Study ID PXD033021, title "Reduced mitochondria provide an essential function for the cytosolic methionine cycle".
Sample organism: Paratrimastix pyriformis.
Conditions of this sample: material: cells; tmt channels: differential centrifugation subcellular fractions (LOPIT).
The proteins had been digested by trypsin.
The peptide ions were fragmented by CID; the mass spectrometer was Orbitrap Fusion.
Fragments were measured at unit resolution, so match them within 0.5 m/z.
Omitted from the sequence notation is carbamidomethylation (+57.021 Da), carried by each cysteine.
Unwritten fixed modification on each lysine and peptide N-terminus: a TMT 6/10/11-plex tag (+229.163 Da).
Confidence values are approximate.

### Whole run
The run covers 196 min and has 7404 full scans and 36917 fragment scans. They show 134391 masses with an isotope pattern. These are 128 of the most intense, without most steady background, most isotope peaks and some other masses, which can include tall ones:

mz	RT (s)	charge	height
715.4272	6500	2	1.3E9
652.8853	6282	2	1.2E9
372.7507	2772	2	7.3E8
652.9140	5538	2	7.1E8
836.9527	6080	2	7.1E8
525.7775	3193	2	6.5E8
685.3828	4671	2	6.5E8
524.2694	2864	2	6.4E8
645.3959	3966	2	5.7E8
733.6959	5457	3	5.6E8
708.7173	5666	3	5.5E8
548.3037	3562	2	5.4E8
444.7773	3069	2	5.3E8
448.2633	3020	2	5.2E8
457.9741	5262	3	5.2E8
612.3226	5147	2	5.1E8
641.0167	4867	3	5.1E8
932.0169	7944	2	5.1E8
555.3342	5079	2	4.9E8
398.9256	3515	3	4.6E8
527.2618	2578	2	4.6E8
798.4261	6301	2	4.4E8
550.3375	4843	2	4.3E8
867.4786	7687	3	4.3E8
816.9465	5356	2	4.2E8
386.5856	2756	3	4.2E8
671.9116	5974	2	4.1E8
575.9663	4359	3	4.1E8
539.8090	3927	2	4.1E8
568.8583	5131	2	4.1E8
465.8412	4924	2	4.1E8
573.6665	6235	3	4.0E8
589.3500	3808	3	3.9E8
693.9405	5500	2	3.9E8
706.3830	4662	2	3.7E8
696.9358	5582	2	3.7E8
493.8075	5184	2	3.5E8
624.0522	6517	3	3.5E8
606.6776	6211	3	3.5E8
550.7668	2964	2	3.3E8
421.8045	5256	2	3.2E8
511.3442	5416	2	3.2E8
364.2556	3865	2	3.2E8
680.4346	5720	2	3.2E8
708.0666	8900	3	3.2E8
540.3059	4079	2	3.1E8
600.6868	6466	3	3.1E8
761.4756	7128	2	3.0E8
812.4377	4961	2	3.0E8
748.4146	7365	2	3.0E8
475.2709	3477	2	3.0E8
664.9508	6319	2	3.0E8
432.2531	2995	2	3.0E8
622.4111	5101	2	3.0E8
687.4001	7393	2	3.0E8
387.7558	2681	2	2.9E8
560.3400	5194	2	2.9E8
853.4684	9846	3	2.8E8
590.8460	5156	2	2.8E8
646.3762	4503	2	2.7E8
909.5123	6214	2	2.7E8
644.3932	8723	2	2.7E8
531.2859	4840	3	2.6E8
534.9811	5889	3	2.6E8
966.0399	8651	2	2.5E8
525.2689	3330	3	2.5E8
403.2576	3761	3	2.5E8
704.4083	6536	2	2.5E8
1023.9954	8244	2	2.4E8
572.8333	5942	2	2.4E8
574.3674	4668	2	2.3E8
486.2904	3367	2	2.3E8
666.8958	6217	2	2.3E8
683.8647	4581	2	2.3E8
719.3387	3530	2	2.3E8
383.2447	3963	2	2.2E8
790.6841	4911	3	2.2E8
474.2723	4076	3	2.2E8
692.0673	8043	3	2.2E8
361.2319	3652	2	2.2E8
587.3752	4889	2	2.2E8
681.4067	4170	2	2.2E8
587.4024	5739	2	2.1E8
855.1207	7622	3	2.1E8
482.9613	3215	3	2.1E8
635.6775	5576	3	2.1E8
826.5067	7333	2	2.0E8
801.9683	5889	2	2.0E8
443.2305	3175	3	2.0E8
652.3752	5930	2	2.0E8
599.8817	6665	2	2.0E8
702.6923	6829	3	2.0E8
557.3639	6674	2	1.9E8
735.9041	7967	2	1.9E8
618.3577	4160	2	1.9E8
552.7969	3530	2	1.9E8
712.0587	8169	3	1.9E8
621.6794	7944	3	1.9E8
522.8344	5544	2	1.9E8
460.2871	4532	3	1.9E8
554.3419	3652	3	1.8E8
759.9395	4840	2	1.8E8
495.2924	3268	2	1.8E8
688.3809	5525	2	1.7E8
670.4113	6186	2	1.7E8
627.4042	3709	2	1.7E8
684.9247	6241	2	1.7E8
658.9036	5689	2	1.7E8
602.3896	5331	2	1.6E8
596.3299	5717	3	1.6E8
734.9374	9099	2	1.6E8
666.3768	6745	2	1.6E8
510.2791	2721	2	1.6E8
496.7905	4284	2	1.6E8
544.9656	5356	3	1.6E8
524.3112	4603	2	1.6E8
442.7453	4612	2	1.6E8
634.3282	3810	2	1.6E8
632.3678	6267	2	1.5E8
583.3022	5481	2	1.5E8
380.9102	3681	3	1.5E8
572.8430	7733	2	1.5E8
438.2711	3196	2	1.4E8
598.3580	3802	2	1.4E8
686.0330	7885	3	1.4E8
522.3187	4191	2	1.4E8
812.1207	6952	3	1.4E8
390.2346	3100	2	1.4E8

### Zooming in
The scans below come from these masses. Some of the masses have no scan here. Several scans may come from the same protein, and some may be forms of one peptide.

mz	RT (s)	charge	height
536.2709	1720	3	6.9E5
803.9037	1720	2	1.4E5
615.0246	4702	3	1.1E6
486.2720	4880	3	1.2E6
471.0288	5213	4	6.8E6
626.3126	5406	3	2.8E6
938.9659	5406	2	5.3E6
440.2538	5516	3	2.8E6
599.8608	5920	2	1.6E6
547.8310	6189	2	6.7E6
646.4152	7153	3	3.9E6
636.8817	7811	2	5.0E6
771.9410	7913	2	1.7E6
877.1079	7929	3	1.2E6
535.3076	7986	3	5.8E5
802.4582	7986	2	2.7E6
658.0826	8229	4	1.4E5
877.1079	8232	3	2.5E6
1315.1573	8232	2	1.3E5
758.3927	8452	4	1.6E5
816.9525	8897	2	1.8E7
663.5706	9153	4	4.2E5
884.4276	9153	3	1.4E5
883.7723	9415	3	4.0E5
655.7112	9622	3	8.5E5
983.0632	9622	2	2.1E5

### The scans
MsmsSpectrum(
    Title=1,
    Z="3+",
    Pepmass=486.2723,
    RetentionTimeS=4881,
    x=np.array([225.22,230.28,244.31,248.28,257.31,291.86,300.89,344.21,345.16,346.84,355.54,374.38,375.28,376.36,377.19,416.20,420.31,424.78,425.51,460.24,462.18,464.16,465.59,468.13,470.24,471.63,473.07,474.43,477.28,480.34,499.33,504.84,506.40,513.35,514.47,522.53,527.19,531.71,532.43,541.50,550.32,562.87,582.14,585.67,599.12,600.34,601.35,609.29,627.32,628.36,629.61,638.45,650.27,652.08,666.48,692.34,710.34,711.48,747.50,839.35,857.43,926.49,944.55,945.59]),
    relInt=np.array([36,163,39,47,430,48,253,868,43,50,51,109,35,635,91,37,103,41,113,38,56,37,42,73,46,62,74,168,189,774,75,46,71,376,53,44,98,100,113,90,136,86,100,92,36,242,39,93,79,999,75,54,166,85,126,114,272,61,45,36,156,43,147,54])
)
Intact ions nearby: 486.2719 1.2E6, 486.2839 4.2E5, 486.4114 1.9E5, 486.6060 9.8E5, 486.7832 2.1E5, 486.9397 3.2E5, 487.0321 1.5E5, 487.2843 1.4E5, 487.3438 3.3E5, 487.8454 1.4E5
Identified fragments: 376.36 is y1, 513.35 is y2, 257.31 is y2++, 600.34 is y3, 300.89 is y3++, 747.50 is y4, 374.38 is y4++, 424.78 is y5++, 462.18 is b2, 609.29 is b3, 710.34 is b4, 857.43 is b5, 944.55 is b6, 541.50 is b7++, 692.34 is b4-H2O, 420.31 is b5-H2O++, 926.49 is b6-H2O, 532.43 is b7-H2O++, 480.34 is precursor-H2O+++, 377.19 is y1 M+1, 514.47 is y2 M+1, 601.35 is y3 M+1, 711.48 is b4 M+1, 945.59 is b6 M+1
Top candidate: TMFTFSHK
Match confidence: confident, 99%
Close rivals: none

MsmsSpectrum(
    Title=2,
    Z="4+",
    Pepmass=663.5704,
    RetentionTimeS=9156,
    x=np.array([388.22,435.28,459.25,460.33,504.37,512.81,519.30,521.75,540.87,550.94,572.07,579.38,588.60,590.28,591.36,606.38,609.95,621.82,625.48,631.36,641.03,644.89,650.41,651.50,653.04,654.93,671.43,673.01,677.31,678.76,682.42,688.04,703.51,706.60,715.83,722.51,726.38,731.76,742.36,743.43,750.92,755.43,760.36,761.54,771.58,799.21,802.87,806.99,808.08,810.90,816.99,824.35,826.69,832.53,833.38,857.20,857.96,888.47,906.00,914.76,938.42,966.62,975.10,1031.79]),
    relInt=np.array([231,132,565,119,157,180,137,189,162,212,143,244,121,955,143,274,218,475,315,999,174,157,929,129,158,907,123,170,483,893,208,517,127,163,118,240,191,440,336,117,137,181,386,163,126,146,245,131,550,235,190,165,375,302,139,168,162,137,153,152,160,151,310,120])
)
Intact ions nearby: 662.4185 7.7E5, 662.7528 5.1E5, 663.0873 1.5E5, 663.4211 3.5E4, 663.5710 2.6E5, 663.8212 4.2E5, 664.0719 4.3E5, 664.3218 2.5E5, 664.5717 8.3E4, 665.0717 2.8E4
Identified fragments: 388.22 is y4, 459.25 is y5, 590.28 is y6, 703.51 is y7, 760.36 is y8, 888.47 is y9, 750.92 is y14++, 808.08 is y15++, 606.38 is b4, 677.31 is b5, 824.35 is b6, 938.42 is b7, 975.10 is b16++, 742.36 is y8-H2O, 816.99 is b13-H2O++, 460.33 is y5 M+1, 591.36 is y6 M+1, 743.43 is y8-H2O M+1, 761.54 is y8 M+1
Top candidate: YGVGAFNVNNMESLQGIMAAAAR and a calcium ion in place of two protons (+37.947 Da), position not fixed by the fragments
Match confidence: probable, 90%
Close rivals: none

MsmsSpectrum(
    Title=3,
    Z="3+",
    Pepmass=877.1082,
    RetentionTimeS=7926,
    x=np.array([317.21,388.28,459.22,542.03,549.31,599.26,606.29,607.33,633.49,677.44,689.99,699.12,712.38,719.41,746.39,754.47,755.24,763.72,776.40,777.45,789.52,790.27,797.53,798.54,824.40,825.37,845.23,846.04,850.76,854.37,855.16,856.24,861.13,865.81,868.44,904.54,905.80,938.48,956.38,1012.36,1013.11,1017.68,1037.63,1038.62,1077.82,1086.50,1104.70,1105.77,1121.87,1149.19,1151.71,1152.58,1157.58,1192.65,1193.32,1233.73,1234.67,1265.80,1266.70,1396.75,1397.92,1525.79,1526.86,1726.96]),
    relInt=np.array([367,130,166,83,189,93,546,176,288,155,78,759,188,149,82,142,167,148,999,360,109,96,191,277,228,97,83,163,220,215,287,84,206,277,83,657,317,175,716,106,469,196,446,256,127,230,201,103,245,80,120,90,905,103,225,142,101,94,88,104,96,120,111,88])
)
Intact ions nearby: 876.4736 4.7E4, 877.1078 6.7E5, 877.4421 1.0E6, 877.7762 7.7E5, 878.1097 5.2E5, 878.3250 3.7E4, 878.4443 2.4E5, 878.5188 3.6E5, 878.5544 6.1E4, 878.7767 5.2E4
Relative to scan 2, the neutral mass is about 21.95 Da lighter. Recurring here: that scan's b5, b6, b7, y4 and y5.
Identified fragments: 317.21 is y3, 388.28 is y4, 459.22 is y5, 719.41 is y7, 776.40 is y8, 904.54 is y9, 1017.68 is y10, 1104.70 is y11, 1233.73 is y12, 549.31 is b3, 677.44 is b5, 824.40 is b6, 938.48 is b7, 1037.63 is b8, 1151.71 is b9, 1265.80 is b10, 1396.75 is b11, 699.12 is b11++, 1525.79 is b12, 763.72 is b12++, 956.38 is b16++, 1121.87 is b19++, 1192.65 is b21++, 689.99 is b11-H2O++, 754.47 is b12-H2O++, 606.29 is y6 or b4, 1012.36 is y19++ or b17++, 1086.50 is b18++ or y11-H2O, 777.45 is y8 M+1, 825.37 is b6 M+1, 1038.62 is b8 M+1, 1105.77 is y11 M+1, 1152.58 is b9 M+1, 1234.67 is y12 M+1, 1266.70 is b10 M+1, 1397.92 is b11 M+1, 1526.86 is b12 M+1
Top candidate: YGVGAFNVNNMESLQGIM[Oxidation]AAAAR
Match confidence: confident, 99%
Close rivals: none

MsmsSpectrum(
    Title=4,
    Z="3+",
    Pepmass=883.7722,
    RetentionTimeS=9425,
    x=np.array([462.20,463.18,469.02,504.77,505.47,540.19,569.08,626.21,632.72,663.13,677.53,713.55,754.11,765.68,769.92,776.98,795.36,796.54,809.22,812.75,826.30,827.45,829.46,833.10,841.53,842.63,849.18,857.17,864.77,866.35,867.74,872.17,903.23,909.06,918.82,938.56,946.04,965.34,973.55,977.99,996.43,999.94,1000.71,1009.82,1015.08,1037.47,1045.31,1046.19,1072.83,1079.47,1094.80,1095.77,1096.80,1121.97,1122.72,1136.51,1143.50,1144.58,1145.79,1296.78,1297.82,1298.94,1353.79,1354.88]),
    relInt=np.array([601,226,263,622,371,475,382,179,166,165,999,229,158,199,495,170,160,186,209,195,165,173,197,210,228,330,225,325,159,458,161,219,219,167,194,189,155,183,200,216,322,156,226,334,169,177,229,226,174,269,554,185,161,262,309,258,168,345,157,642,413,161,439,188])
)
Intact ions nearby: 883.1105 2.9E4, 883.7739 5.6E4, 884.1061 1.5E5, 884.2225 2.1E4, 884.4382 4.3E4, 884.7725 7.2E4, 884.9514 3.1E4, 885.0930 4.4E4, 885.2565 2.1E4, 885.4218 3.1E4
Identified fragments: 462.20 is y4, 795.36 is y7, 996.43 is y9, 1143.50 is y10, 1353.79 is y12, 677.53 is y12++, 857.17 is y16++, 809.22 is b5, 1136.51 is b9, 1296.78 is b10, 754.11 is b12++, 827.45 is b13++, 1009.82 is b16++, 1045.31 is b17++, 1094.80 is b18++, 1079.47 is b8 or y20++, 463.18 is y4 M+1, 1297.82 is b10 M+1, 1354.88 is y12 M+1
Top candidate: FDGLFQAAGCPIFNSYAVTADR
Match confidence: probable, 90%
Close rivals: none

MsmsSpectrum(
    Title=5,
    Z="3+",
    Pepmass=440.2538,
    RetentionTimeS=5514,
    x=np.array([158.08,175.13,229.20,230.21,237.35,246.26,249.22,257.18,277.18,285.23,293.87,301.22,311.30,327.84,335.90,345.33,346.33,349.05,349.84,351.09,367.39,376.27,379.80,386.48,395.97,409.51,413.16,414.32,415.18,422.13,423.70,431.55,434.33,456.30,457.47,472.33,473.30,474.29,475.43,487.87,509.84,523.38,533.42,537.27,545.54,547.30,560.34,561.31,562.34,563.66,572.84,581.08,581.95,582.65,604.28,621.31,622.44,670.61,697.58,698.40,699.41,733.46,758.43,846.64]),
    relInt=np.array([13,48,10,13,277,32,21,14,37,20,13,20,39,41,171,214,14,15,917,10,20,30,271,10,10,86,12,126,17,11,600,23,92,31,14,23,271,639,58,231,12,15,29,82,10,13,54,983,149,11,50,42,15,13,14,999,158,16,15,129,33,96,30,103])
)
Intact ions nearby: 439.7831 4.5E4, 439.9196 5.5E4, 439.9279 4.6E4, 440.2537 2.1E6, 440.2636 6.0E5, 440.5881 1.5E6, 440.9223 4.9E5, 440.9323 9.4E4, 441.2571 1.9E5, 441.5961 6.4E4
Identified fragments: 175.13 is y1, 246.26 is y2, 345.33 is y3, 474.29 is y4, 621.31 is y5, 311.30 is y5++, 758.43 is y6, 379.80 is y6++, 301.22 is b1, 414.32 is b2, 561.31 is b3, 698.40 is b4, 349.84 is b4++, 423.70 is b5++, 487.87 is b6++, 537.27 is b7++, 572.84 is b8++, 456.30 is y4-H2O, 533.42 is a3, 434.33 is precursor-H2O+++, 415.18 is b2 M+1, 475.43 is y4 M+1, 562.34 is b3 M+1, 622.44 is y5 M+1, 699.41 is b4 M+1
Top candidate: ALFHFEVAR
Match confidence: confident, 99%
Close rivals: none

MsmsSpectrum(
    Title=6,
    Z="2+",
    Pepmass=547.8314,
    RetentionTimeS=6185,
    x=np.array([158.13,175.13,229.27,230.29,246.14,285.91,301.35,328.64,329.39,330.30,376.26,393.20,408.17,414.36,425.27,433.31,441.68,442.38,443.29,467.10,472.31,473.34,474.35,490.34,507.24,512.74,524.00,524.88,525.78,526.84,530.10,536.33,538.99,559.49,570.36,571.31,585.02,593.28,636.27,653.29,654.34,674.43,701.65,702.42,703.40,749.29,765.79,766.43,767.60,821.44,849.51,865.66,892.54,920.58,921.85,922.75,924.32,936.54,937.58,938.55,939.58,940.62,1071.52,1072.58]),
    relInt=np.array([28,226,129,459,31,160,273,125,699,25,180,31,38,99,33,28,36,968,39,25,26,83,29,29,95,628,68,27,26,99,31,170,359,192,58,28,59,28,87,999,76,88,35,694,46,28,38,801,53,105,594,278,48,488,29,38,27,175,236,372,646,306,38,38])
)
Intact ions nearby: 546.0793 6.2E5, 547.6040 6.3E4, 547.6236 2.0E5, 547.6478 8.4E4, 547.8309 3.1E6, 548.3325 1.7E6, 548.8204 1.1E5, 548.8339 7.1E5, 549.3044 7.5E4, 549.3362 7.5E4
Identified fragments: 175.13 is y1, 246.14 is y2, 393.20 is y3, 653.29 is y5, 766.43 is y6, 329.39 is b1, 442.38 is b2, 702.42 is b4, 849.51 is b5, 920.58 is b6, 158.13 is y1-NH3, 376.26 is y3-NH3, 636.27 is y5-NH3, 301.35 is a1, 414.36 is a2, 674.43 is a4, 892.54 is a6, 538.99 is precursor-H2O++, 443.29 is b2 M+1, 654.34 is y5 M+1, 703.40 is b4 M+1, 767.60 is y6 M+1
Top candidate: VIPYFAR
Match confidence: confident, 99%
Close rivals: none

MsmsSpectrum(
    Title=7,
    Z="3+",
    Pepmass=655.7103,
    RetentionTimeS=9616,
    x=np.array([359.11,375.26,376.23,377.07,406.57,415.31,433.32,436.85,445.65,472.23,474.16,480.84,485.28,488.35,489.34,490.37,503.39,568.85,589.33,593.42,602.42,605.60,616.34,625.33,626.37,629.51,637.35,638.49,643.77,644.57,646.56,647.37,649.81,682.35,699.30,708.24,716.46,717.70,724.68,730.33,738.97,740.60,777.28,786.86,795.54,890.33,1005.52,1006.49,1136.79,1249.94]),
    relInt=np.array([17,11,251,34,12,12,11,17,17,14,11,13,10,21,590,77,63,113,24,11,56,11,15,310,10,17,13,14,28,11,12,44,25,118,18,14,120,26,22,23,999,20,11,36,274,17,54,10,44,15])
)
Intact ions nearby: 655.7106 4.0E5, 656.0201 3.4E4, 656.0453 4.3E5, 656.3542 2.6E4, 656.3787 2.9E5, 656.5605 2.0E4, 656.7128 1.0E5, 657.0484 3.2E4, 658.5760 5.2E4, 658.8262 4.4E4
Identified fragments: 376.23 is y1, 489.34 is y2, 602.42 is y3, 716.46 is y4, 589.33 is b3, 1005.52 is b7, 503.39 is b7++, 568.85 is b8++, 625.33 is b9++, 682.35 is b10++, 738.97 is b11++, 795.54 is b12++, 649.81 is precursor-H2O+++, 377.07 is y1 M+1, 490.37 is y2 M+1, 1006.49 is b7 M+1
Top candidate: EVMSTLDMLNILK
Match confidence: confident, 99%
Close rivals: none

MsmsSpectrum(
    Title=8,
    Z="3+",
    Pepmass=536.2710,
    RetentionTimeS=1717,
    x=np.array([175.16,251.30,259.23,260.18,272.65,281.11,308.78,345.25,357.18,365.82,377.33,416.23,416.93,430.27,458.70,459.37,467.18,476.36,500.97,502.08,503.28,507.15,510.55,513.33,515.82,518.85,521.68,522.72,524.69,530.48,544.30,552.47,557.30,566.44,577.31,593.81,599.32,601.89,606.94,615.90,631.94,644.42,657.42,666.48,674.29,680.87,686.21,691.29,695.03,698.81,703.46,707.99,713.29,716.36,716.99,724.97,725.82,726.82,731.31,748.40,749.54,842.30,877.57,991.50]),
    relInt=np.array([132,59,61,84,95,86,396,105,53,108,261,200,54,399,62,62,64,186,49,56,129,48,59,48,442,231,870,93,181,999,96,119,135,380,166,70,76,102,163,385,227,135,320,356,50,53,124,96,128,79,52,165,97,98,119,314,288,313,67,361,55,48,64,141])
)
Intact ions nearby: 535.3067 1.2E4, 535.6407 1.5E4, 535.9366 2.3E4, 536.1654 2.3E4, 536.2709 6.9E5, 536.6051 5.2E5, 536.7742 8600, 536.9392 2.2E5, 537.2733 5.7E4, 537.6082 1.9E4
Identified fragments: 175.16 is y1, 377.33 is y3, 476.36 is y4, 577.31 is y5, 691.29 is y6, 748.40 is y7, 877.57 is y8, 991.50 is y9, 631.94 is y11++, 345.25 is b1, 251.30 is b2++, 308.78 is b3++, 430.27 is b5++, 458.70 is b6++, 515.82 is b7++, 566.44 is b8++, 615.90 is b9++, 666.48 is b10++, 716.99 is b11++, 259.23 is y2-NH3, 599.32 is b3-NH3, 713.29 is b4-NH3, 842.30 is b5-NH3, 557.30 is b8-H2O++, 606.94 is b9-H2O++, 657.42 is b10-H2O++, 707.99 is b11-H2O++, 365.82 is b4++ or y7-H2O++, 530.48 is precursor-H2O+++, 749.54 is y7 M+1
Top candidate: DRDNEGNTVTTR
Match confidence: confident, 99%
Close rivals: none

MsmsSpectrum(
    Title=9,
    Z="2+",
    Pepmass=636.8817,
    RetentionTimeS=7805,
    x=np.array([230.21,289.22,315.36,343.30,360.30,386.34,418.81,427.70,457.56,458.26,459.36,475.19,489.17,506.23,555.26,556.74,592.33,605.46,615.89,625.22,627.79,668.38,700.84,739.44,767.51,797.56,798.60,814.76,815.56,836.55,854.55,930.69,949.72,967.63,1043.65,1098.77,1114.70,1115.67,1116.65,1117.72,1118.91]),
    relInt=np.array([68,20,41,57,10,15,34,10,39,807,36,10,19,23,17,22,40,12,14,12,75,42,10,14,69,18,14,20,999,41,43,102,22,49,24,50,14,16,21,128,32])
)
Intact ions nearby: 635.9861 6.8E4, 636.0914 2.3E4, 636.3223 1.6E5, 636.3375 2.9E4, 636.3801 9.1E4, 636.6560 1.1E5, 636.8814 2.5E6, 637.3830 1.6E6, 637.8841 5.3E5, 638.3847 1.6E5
Identified fragments: 506.23 is y4, 815.56 is y7, 930.69 is y8, 343.30 is b1, 458.26 is b2, 668.38 is b4, 767.51 is b5, 854.55 is b6, 967.63 is b7, 1098.77 is b8, 836.55 is b6-H2O, 949.72 is b7-H2O, 315.36 is a1, 459.36 is b2 M+1
Top candidate: IDPLVSLMR
Match confidence: confident, 99%
Close rivals: none

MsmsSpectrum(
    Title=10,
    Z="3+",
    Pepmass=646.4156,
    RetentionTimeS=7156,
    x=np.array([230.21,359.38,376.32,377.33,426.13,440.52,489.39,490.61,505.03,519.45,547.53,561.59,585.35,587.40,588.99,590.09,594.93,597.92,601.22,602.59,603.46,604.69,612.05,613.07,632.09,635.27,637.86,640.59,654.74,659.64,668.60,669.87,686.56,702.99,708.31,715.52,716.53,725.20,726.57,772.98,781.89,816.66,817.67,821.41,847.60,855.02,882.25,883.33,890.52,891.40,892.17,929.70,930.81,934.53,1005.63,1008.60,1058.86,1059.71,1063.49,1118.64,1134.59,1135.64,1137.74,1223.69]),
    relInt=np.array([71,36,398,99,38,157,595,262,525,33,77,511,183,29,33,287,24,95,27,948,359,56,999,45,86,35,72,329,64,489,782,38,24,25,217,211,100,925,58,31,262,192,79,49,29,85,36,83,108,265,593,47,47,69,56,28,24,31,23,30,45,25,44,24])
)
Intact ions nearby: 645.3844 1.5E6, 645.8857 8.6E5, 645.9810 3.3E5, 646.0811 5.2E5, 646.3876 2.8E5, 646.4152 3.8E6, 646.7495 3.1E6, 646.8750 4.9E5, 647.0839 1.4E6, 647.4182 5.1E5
Identified fragments: 376.32 is y1, 489.39 is y2, 602.59 is y3, 715.52 is y4, 816.66 is y5, 929.70 is y6, 1058.86 is y7, 587.40 is b1, 440.52 is b3++, 1008.60 is b4, 505.03 is b4++, 561.59 is b5++, 612.05 is b6++, 668.60 is b7++, 725.20 is b8++, 781.89 is b9++, 359.38 is y1-NH3, 659.64 is b7-H2O++, 585.35 is y8-H2O++ or y3-NH3, 640.59 is precursor-H2O+++, 377.33 is y1 M+1, 603.46 is y3 M+1, 716.53 is y4 M+1, 817.67 is y5 M+1
Top candidate: KYEELTILLK
Match confidence: confident, 99%
Close rivals: none

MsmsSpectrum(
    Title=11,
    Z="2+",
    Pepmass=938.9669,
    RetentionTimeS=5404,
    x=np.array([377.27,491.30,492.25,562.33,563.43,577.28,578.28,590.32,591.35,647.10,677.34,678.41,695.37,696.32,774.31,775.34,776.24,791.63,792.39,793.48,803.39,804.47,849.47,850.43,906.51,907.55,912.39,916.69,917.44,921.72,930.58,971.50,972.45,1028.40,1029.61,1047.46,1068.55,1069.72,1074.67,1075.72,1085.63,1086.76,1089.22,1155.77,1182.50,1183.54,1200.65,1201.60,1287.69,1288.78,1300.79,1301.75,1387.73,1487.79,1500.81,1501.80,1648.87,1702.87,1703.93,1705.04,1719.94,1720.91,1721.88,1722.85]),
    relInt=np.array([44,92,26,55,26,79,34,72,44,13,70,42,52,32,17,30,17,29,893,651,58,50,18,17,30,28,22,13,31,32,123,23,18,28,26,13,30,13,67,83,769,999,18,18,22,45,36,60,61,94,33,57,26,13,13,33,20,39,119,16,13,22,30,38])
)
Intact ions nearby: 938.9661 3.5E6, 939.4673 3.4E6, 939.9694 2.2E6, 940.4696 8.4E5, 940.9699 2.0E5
Identified fragments: 577.28 is y5, 803.39 is y7, 971.50 is y9, 1028.40 is y10, 1085.63 is y11, 1200.65 is y12, 1287.69 is y13, 377.27 is b1, 491.30 is b2, 590.32 is b3, 677.34 is b4, 792.39 is b5, 849.47 is b6, 906.51 is b7, 1074.67 is b9, 1300.79 is b11, 1387.73 is b12, 1702.87 is b15, 1068.55 is y11-NH3, 1182.50 is y12-H2O, 1183.54 is y12-NH3, 775.34 is b5-NH3, 562.33 is a3, 492.25 is b2 M+1, 578.28 is y5 M+1, 776.24 is b5-NH3 M+1, 972.45 is y9 M+1, 1069.72 is y11-NH3 M+1
Top candidate: FNVSN[Deamidated]GGPAPESVTDR
Match confidence: confident, 99%
Close rivals: none

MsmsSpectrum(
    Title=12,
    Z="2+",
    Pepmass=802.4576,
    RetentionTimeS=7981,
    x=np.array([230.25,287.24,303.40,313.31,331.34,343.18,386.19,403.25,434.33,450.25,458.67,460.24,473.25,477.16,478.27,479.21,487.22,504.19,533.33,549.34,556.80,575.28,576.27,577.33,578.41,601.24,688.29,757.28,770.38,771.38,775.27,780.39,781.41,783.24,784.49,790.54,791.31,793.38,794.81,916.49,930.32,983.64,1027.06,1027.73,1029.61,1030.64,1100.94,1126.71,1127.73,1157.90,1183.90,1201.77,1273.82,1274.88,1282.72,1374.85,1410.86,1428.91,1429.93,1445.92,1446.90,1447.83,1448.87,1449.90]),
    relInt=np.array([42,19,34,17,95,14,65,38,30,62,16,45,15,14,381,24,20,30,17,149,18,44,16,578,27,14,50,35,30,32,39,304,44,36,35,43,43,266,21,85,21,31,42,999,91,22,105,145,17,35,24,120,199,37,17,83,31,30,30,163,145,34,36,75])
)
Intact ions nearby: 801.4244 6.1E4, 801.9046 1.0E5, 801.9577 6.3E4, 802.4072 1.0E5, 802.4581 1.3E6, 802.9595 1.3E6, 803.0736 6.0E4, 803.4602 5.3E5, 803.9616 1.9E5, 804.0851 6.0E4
Identified fragments: 403.25 is y3, 504.19 is y4, 575.28 is y5, 688.29 is y6, 1027.73 is y9, 1126.71 is y10, 1273.82 is y11, 331.34 is b1, 478.27 is b2, 577.33 is b3, 916.49 is b6, 1029.61 is b7, 1100.94 is b8, 1201.77 is b9, 386.19 is y3-NH3, 784.49 is y7-NH3, 460.24 is b2-H2O, 1183.90 is b9-H2O, 303.40 is a1, 450.25 is a2, 549.34 is a3, 793.38 is precursor-H2O++, 479.21 is b2 M+1, 576.27 is y5 M+1, 578.41 is b3 M+1, 1030.64 is b7 M+1, 1127.73 is y10 M+1, 1274.88 is y11 M+1
Top candidate: TFVPELLATPMR
Match confidence: confident, 99%
Close rivals: none

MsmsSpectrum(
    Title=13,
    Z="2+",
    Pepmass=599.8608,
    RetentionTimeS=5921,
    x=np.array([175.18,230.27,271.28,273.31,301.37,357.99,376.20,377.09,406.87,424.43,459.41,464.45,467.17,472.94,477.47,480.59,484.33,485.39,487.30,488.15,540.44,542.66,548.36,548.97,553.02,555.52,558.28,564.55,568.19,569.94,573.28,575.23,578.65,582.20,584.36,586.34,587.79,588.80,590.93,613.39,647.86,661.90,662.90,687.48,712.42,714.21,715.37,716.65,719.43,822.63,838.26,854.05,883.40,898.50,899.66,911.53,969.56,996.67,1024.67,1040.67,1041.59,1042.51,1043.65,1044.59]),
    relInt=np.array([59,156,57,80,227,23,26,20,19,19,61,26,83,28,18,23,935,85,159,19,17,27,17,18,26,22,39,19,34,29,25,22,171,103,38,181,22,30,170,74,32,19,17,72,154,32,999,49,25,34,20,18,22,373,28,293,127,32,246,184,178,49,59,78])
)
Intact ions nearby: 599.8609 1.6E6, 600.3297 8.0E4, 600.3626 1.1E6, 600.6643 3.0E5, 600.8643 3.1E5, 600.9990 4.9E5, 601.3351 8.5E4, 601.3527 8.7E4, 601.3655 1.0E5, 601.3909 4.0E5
Identified fragments: 175.18 is y1, 484.33 is y4, 613.39 is y5, 712.42 is y6, 898.50 is y7, 301.37 is b1, 487.30 is b2, 586.34 is b3, 715.37 is b4, 911.53 is b6, 1024.67 is b7, 271.28 is y2-NH3, 273.31 is a1, 459.41 is a2, 558.28 is a3, 687.48 is a4, 996.67 is a7, 590.93 is precursor-H2O++, 485.39 is y4 M+1, 488.15 is b2 M+1, 899.66 is y7 M+1
Top candidate: AWVEPVIR
Match confidence: confident, 99%
Close rivals: none

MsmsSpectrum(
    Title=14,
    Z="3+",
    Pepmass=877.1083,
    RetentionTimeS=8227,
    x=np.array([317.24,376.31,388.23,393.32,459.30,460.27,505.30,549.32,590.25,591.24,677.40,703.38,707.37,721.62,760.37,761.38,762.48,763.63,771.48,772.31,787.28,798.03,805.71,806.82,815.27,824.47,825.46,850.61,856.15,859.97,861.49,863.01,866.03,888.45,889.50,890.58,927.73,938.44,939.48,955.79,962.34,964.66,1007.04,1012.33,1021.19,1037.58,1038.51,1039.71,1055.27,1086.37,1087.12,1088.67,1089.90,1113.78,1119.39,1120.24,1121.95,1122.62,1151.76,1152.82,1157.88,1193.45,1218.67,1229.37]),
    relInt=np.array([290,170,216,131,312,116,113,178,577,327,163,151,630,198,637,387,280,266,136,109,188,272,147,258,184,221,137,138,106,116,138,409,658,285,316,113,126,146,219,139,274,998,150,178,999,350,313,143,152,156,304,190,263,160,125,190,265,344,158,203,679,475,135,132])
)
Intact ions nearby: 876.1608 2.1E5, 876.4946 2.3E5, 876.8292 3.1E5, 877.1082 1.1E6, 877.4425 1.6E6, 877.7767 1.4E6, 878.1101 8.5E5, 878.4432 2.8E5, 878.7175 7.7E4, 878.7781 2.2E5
Same precursor as scan 3, but 5 min later. A modification may sit on another residue here, which would move the fragments between the two sites. The peaks in common include scan 3's b3, b5, b6, b7, b8, y3, y4 and y5.
Identified fragments: 317.24 is y3, 388.23 is y4, 459.30 is y5, 590.25 is y6, 703.38 is y7, 760.37 is y8, 888.45 is y9, 1088.67 is y11, 1119.39 is y22++, 393.32 is b1, 549.32 is b3, 677.40 is b5, 824.47 is b6, 938.44 is b7, 1037.58 is b8, 771.48 is b12++, 1086.37 is b18++, 460.27 is y5 M+1, 761.38 is y8 M+1, 825.46 is b6 M+1
Top candidate: YGVGAFNVNNM[Oxidation]ESLQGIMAAAAR
Match confidence: confident, 99%
Close rivals: none

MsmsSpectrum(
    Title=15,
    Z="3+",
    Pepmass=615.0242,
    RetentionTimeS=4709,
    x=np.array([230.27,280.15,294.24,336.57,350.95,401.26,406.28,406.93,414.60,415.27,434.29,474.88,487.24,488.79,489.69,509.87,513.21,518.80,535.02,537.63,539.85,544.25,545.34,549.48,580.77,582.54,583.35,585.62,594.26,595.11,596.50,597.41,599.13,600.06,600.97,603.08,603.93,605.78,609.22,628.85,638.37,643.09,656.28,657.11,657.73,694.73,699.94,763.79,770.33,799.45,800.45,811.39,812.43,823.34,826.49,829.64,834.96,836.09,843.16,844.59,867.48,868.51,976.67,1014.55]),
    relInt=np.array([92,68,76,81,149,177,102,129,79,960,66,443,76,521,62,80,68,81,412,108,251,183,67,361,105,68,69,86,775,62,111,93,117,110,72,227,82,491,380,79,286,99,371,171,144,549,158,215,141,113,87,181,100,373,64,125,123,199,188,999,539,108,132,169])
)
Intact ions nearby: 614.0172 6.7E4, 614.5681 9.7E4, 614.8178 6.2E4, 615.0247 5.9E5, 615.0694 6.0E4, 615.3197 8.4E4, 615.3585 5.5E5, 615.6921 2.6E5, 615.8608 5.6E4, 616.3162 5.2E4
Identified fragments: 280.15 is y5++, 656.28 is y6, 770.33 is y7, 867.48 is y8, 434.29 is y8++, 1014.55 is y9, 628.85 is y11++, 294.24 is b1++, 350.95 is b2++, 829.64 is b3, 415.27 is b3++, 976.67 is b4, 488.79 is b4++, 537.63 is b5++, 594.26 is b6++, 643.09 is b7++, 699.94 is b8++, 799.45 is b10++, 834.96 is b11++, 585.62 is b6-H2O++, 609.22 is precursor-H2O+++, 657.11 is y6 M+1, 868.51 is y8 M+1
Top candidate: KIEFPNPNQAAR
Match confidence: confident, 99%
Close rivals: none

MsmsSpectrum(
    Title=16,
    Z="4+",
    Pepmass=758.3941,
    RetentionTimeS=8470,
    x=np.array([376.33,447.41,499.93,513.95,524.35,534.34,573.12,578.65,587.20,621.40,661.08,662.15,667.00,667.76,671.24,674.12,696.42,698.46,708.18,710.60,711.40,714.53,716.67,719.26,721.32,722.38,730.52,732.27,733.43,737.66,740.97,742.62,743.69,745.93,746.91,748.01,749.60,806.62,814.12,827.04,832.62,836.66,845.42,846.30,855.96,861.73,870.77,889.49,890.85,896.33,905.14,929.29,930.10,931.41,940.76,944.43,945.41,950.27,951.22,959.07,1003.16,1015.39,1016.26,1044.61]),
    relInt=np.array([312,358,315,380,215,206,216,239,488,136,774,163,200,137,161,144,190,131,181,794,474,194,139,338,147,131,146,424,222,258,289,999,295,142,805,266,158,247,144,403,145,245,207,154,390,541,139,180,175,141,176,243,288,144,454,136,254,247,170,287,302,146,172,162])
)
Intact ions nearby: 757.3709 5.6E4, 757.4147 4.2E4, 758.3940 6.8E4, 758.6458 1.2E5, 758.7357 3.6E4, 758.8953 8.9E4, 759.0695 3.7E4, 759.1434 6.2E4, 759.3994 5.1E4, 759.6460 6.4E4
Identified fragments: 524.35 is y3, 732.27 is y5, 845.42 is y6, 944.43 is y7, 1015.39 is y8, 806.62 is y14++, 855.96 is y15++, 1003.16 is y17++, 889.49 is b6, 513.95 is b7++, 710.60 is b10++, 959.07 is b15++, 661.08 is b9++ or y4, 733.43 is y5 M+1
Top candidate: NM[Oxidation]ILGDHFFVTPPDSVAVIAHYWR
Match confidence: confident, 99%
Close rivals: none

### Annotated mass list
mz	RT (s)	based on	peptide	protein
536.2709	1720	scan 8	DRDNEGNTVTTR	Transmembrane protein 43 (A0ABQ8UJD6)
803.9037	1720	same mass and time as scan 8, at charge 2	DRDNEGNTVTTR	Transmembrane protein 43 (A0ABQ8UJD6)
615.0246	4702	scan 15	KIEFPNPNQAAR	26S proteasome regulatory subunit 8 (A0ABQ8UED2)
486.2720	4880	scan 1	TMFTFSHK	Uncharacterized protein (A0ABQ8USX0)
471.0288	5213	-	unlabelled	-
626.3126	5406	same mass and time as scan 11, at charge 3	FNVSN[Deamidated]GGPAPESVTDR	phosphoglucomutase (alpha-D-glucose-1,6-bisphosphate-dependent) (A0ABQ8UIK5)
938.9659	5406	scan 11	FNVSN[Deamidated]GGPAPESVTDR	phosphoglucomutase (alpha-D-glucose-1,6-bisphosphate-dependent) (A0ABQ8UIK5)
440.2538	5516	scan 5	ALFHFEVAR	Transmembrane protein 43 (A0ABQ8UJD6)
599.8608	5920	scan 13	AWVEPVIR	Uncharacterized protein (A0ABQ8USX0)
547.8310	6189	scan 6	VIPYFAR	phosphoglucomutase (alpha-D-glucose-1,6-bisphosphate-dependent) (A0ABQ8UIK5)
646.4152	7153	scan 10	KYEELTILLK	26S proteasome regulatory subunit 8 (A0ABQ8UED2)
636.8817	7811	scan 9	IDPLVSLMR	26S proteasome regulatory subunit 8 (A0ABQ8UED2)
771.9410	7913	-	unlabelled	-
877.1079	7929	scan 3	YGVGAFNVNNMESLQGIM[Oxidation]AAAAR	FBA
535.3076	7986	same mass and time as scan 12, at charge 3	TFVPELLATPMR	Uncharacterized protein (A0ABQ8USX0)
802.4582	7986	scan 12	TFVPELLATPMR	Uncharacterized protein (A0ABQ8USX0)
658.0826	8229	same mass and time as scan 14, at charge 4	YGVGAFNVNNM[Oxidation]ESLQGIMAAAAR	FBA
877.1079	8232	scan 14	YGVGAFNVNNM[Oxidation]ESLQGIMAAAAR	FBA
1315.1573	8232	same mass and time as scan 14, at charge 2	YGVGAFNVNNM[Oxidation]ESLQGIMAAAAR	FBA
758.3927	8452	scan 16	NM[Oxidation]ILGDHFFVTPPDSVAVIAHYWR	phosphoglucomutase (alpha-D-glucose-1,6-bisphosphate-dependent) (A0ABQ8UIK5)
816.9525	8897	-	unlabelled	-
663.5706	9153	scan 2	YGVGAFNVNNMESLQGIMAAAAR, carrying a calcium ion in place of two protons (+37.947 Da) at an undetermined site	FBA
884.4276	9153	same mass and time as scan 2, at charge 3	YGVGAFNVNNMESLQGIMAAAAR + a calcium ion in place of two protons (+37.947 Da) (site open)	FBA
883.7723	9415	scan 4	FDGLFQAAGCPIFNSYAVTADR	Uncharacterized protein (A0ABQ8USX0)
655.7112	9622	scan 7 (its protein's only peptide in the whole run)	EVMSTLDMLNILK	Proteasome activator protein (A0ABQ8UU96) (rests on one peptide)
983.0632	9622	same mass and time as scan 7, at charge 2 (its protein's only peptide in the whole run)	EVMSTLDMLNILK	Proteasome activator protein (A0ABQ8UU96) (rests on one peptide)

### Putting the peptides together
- Scans 1, 4, 12 and 13: 4 peptides of Uncharacterized protein (PAPYR_1425, A0ABQ8USX0). These scans cover residues 275-286, 305-326, 470-477 and 628-635 of its 709 residues.
- Scans 5 and 8: 2 peptides of Transmembrane protein 43 (PAPYR_4636, A0ABQ8UJD6). These scans cover residues 125-136 and 314-322 of its 417 residues.
- Scans 6, 11 and 16: 3 peptides of phosphoglucomutase (alpha-D-glucose-1,6-bisphosphate-dependent) (PAPYR_7324, A0ABQ8UIK5). These scans cover residues 129-144 and 289-319 of its 563 residues.
- Scans 9, 10 and 15: 3 peptides of 26S proteasome regulatory subunit 8 (PAPYR_6865, A0ABQ8UED2). These scans cover residues 8-17, 112-120 and 295-306 of its 387 residues.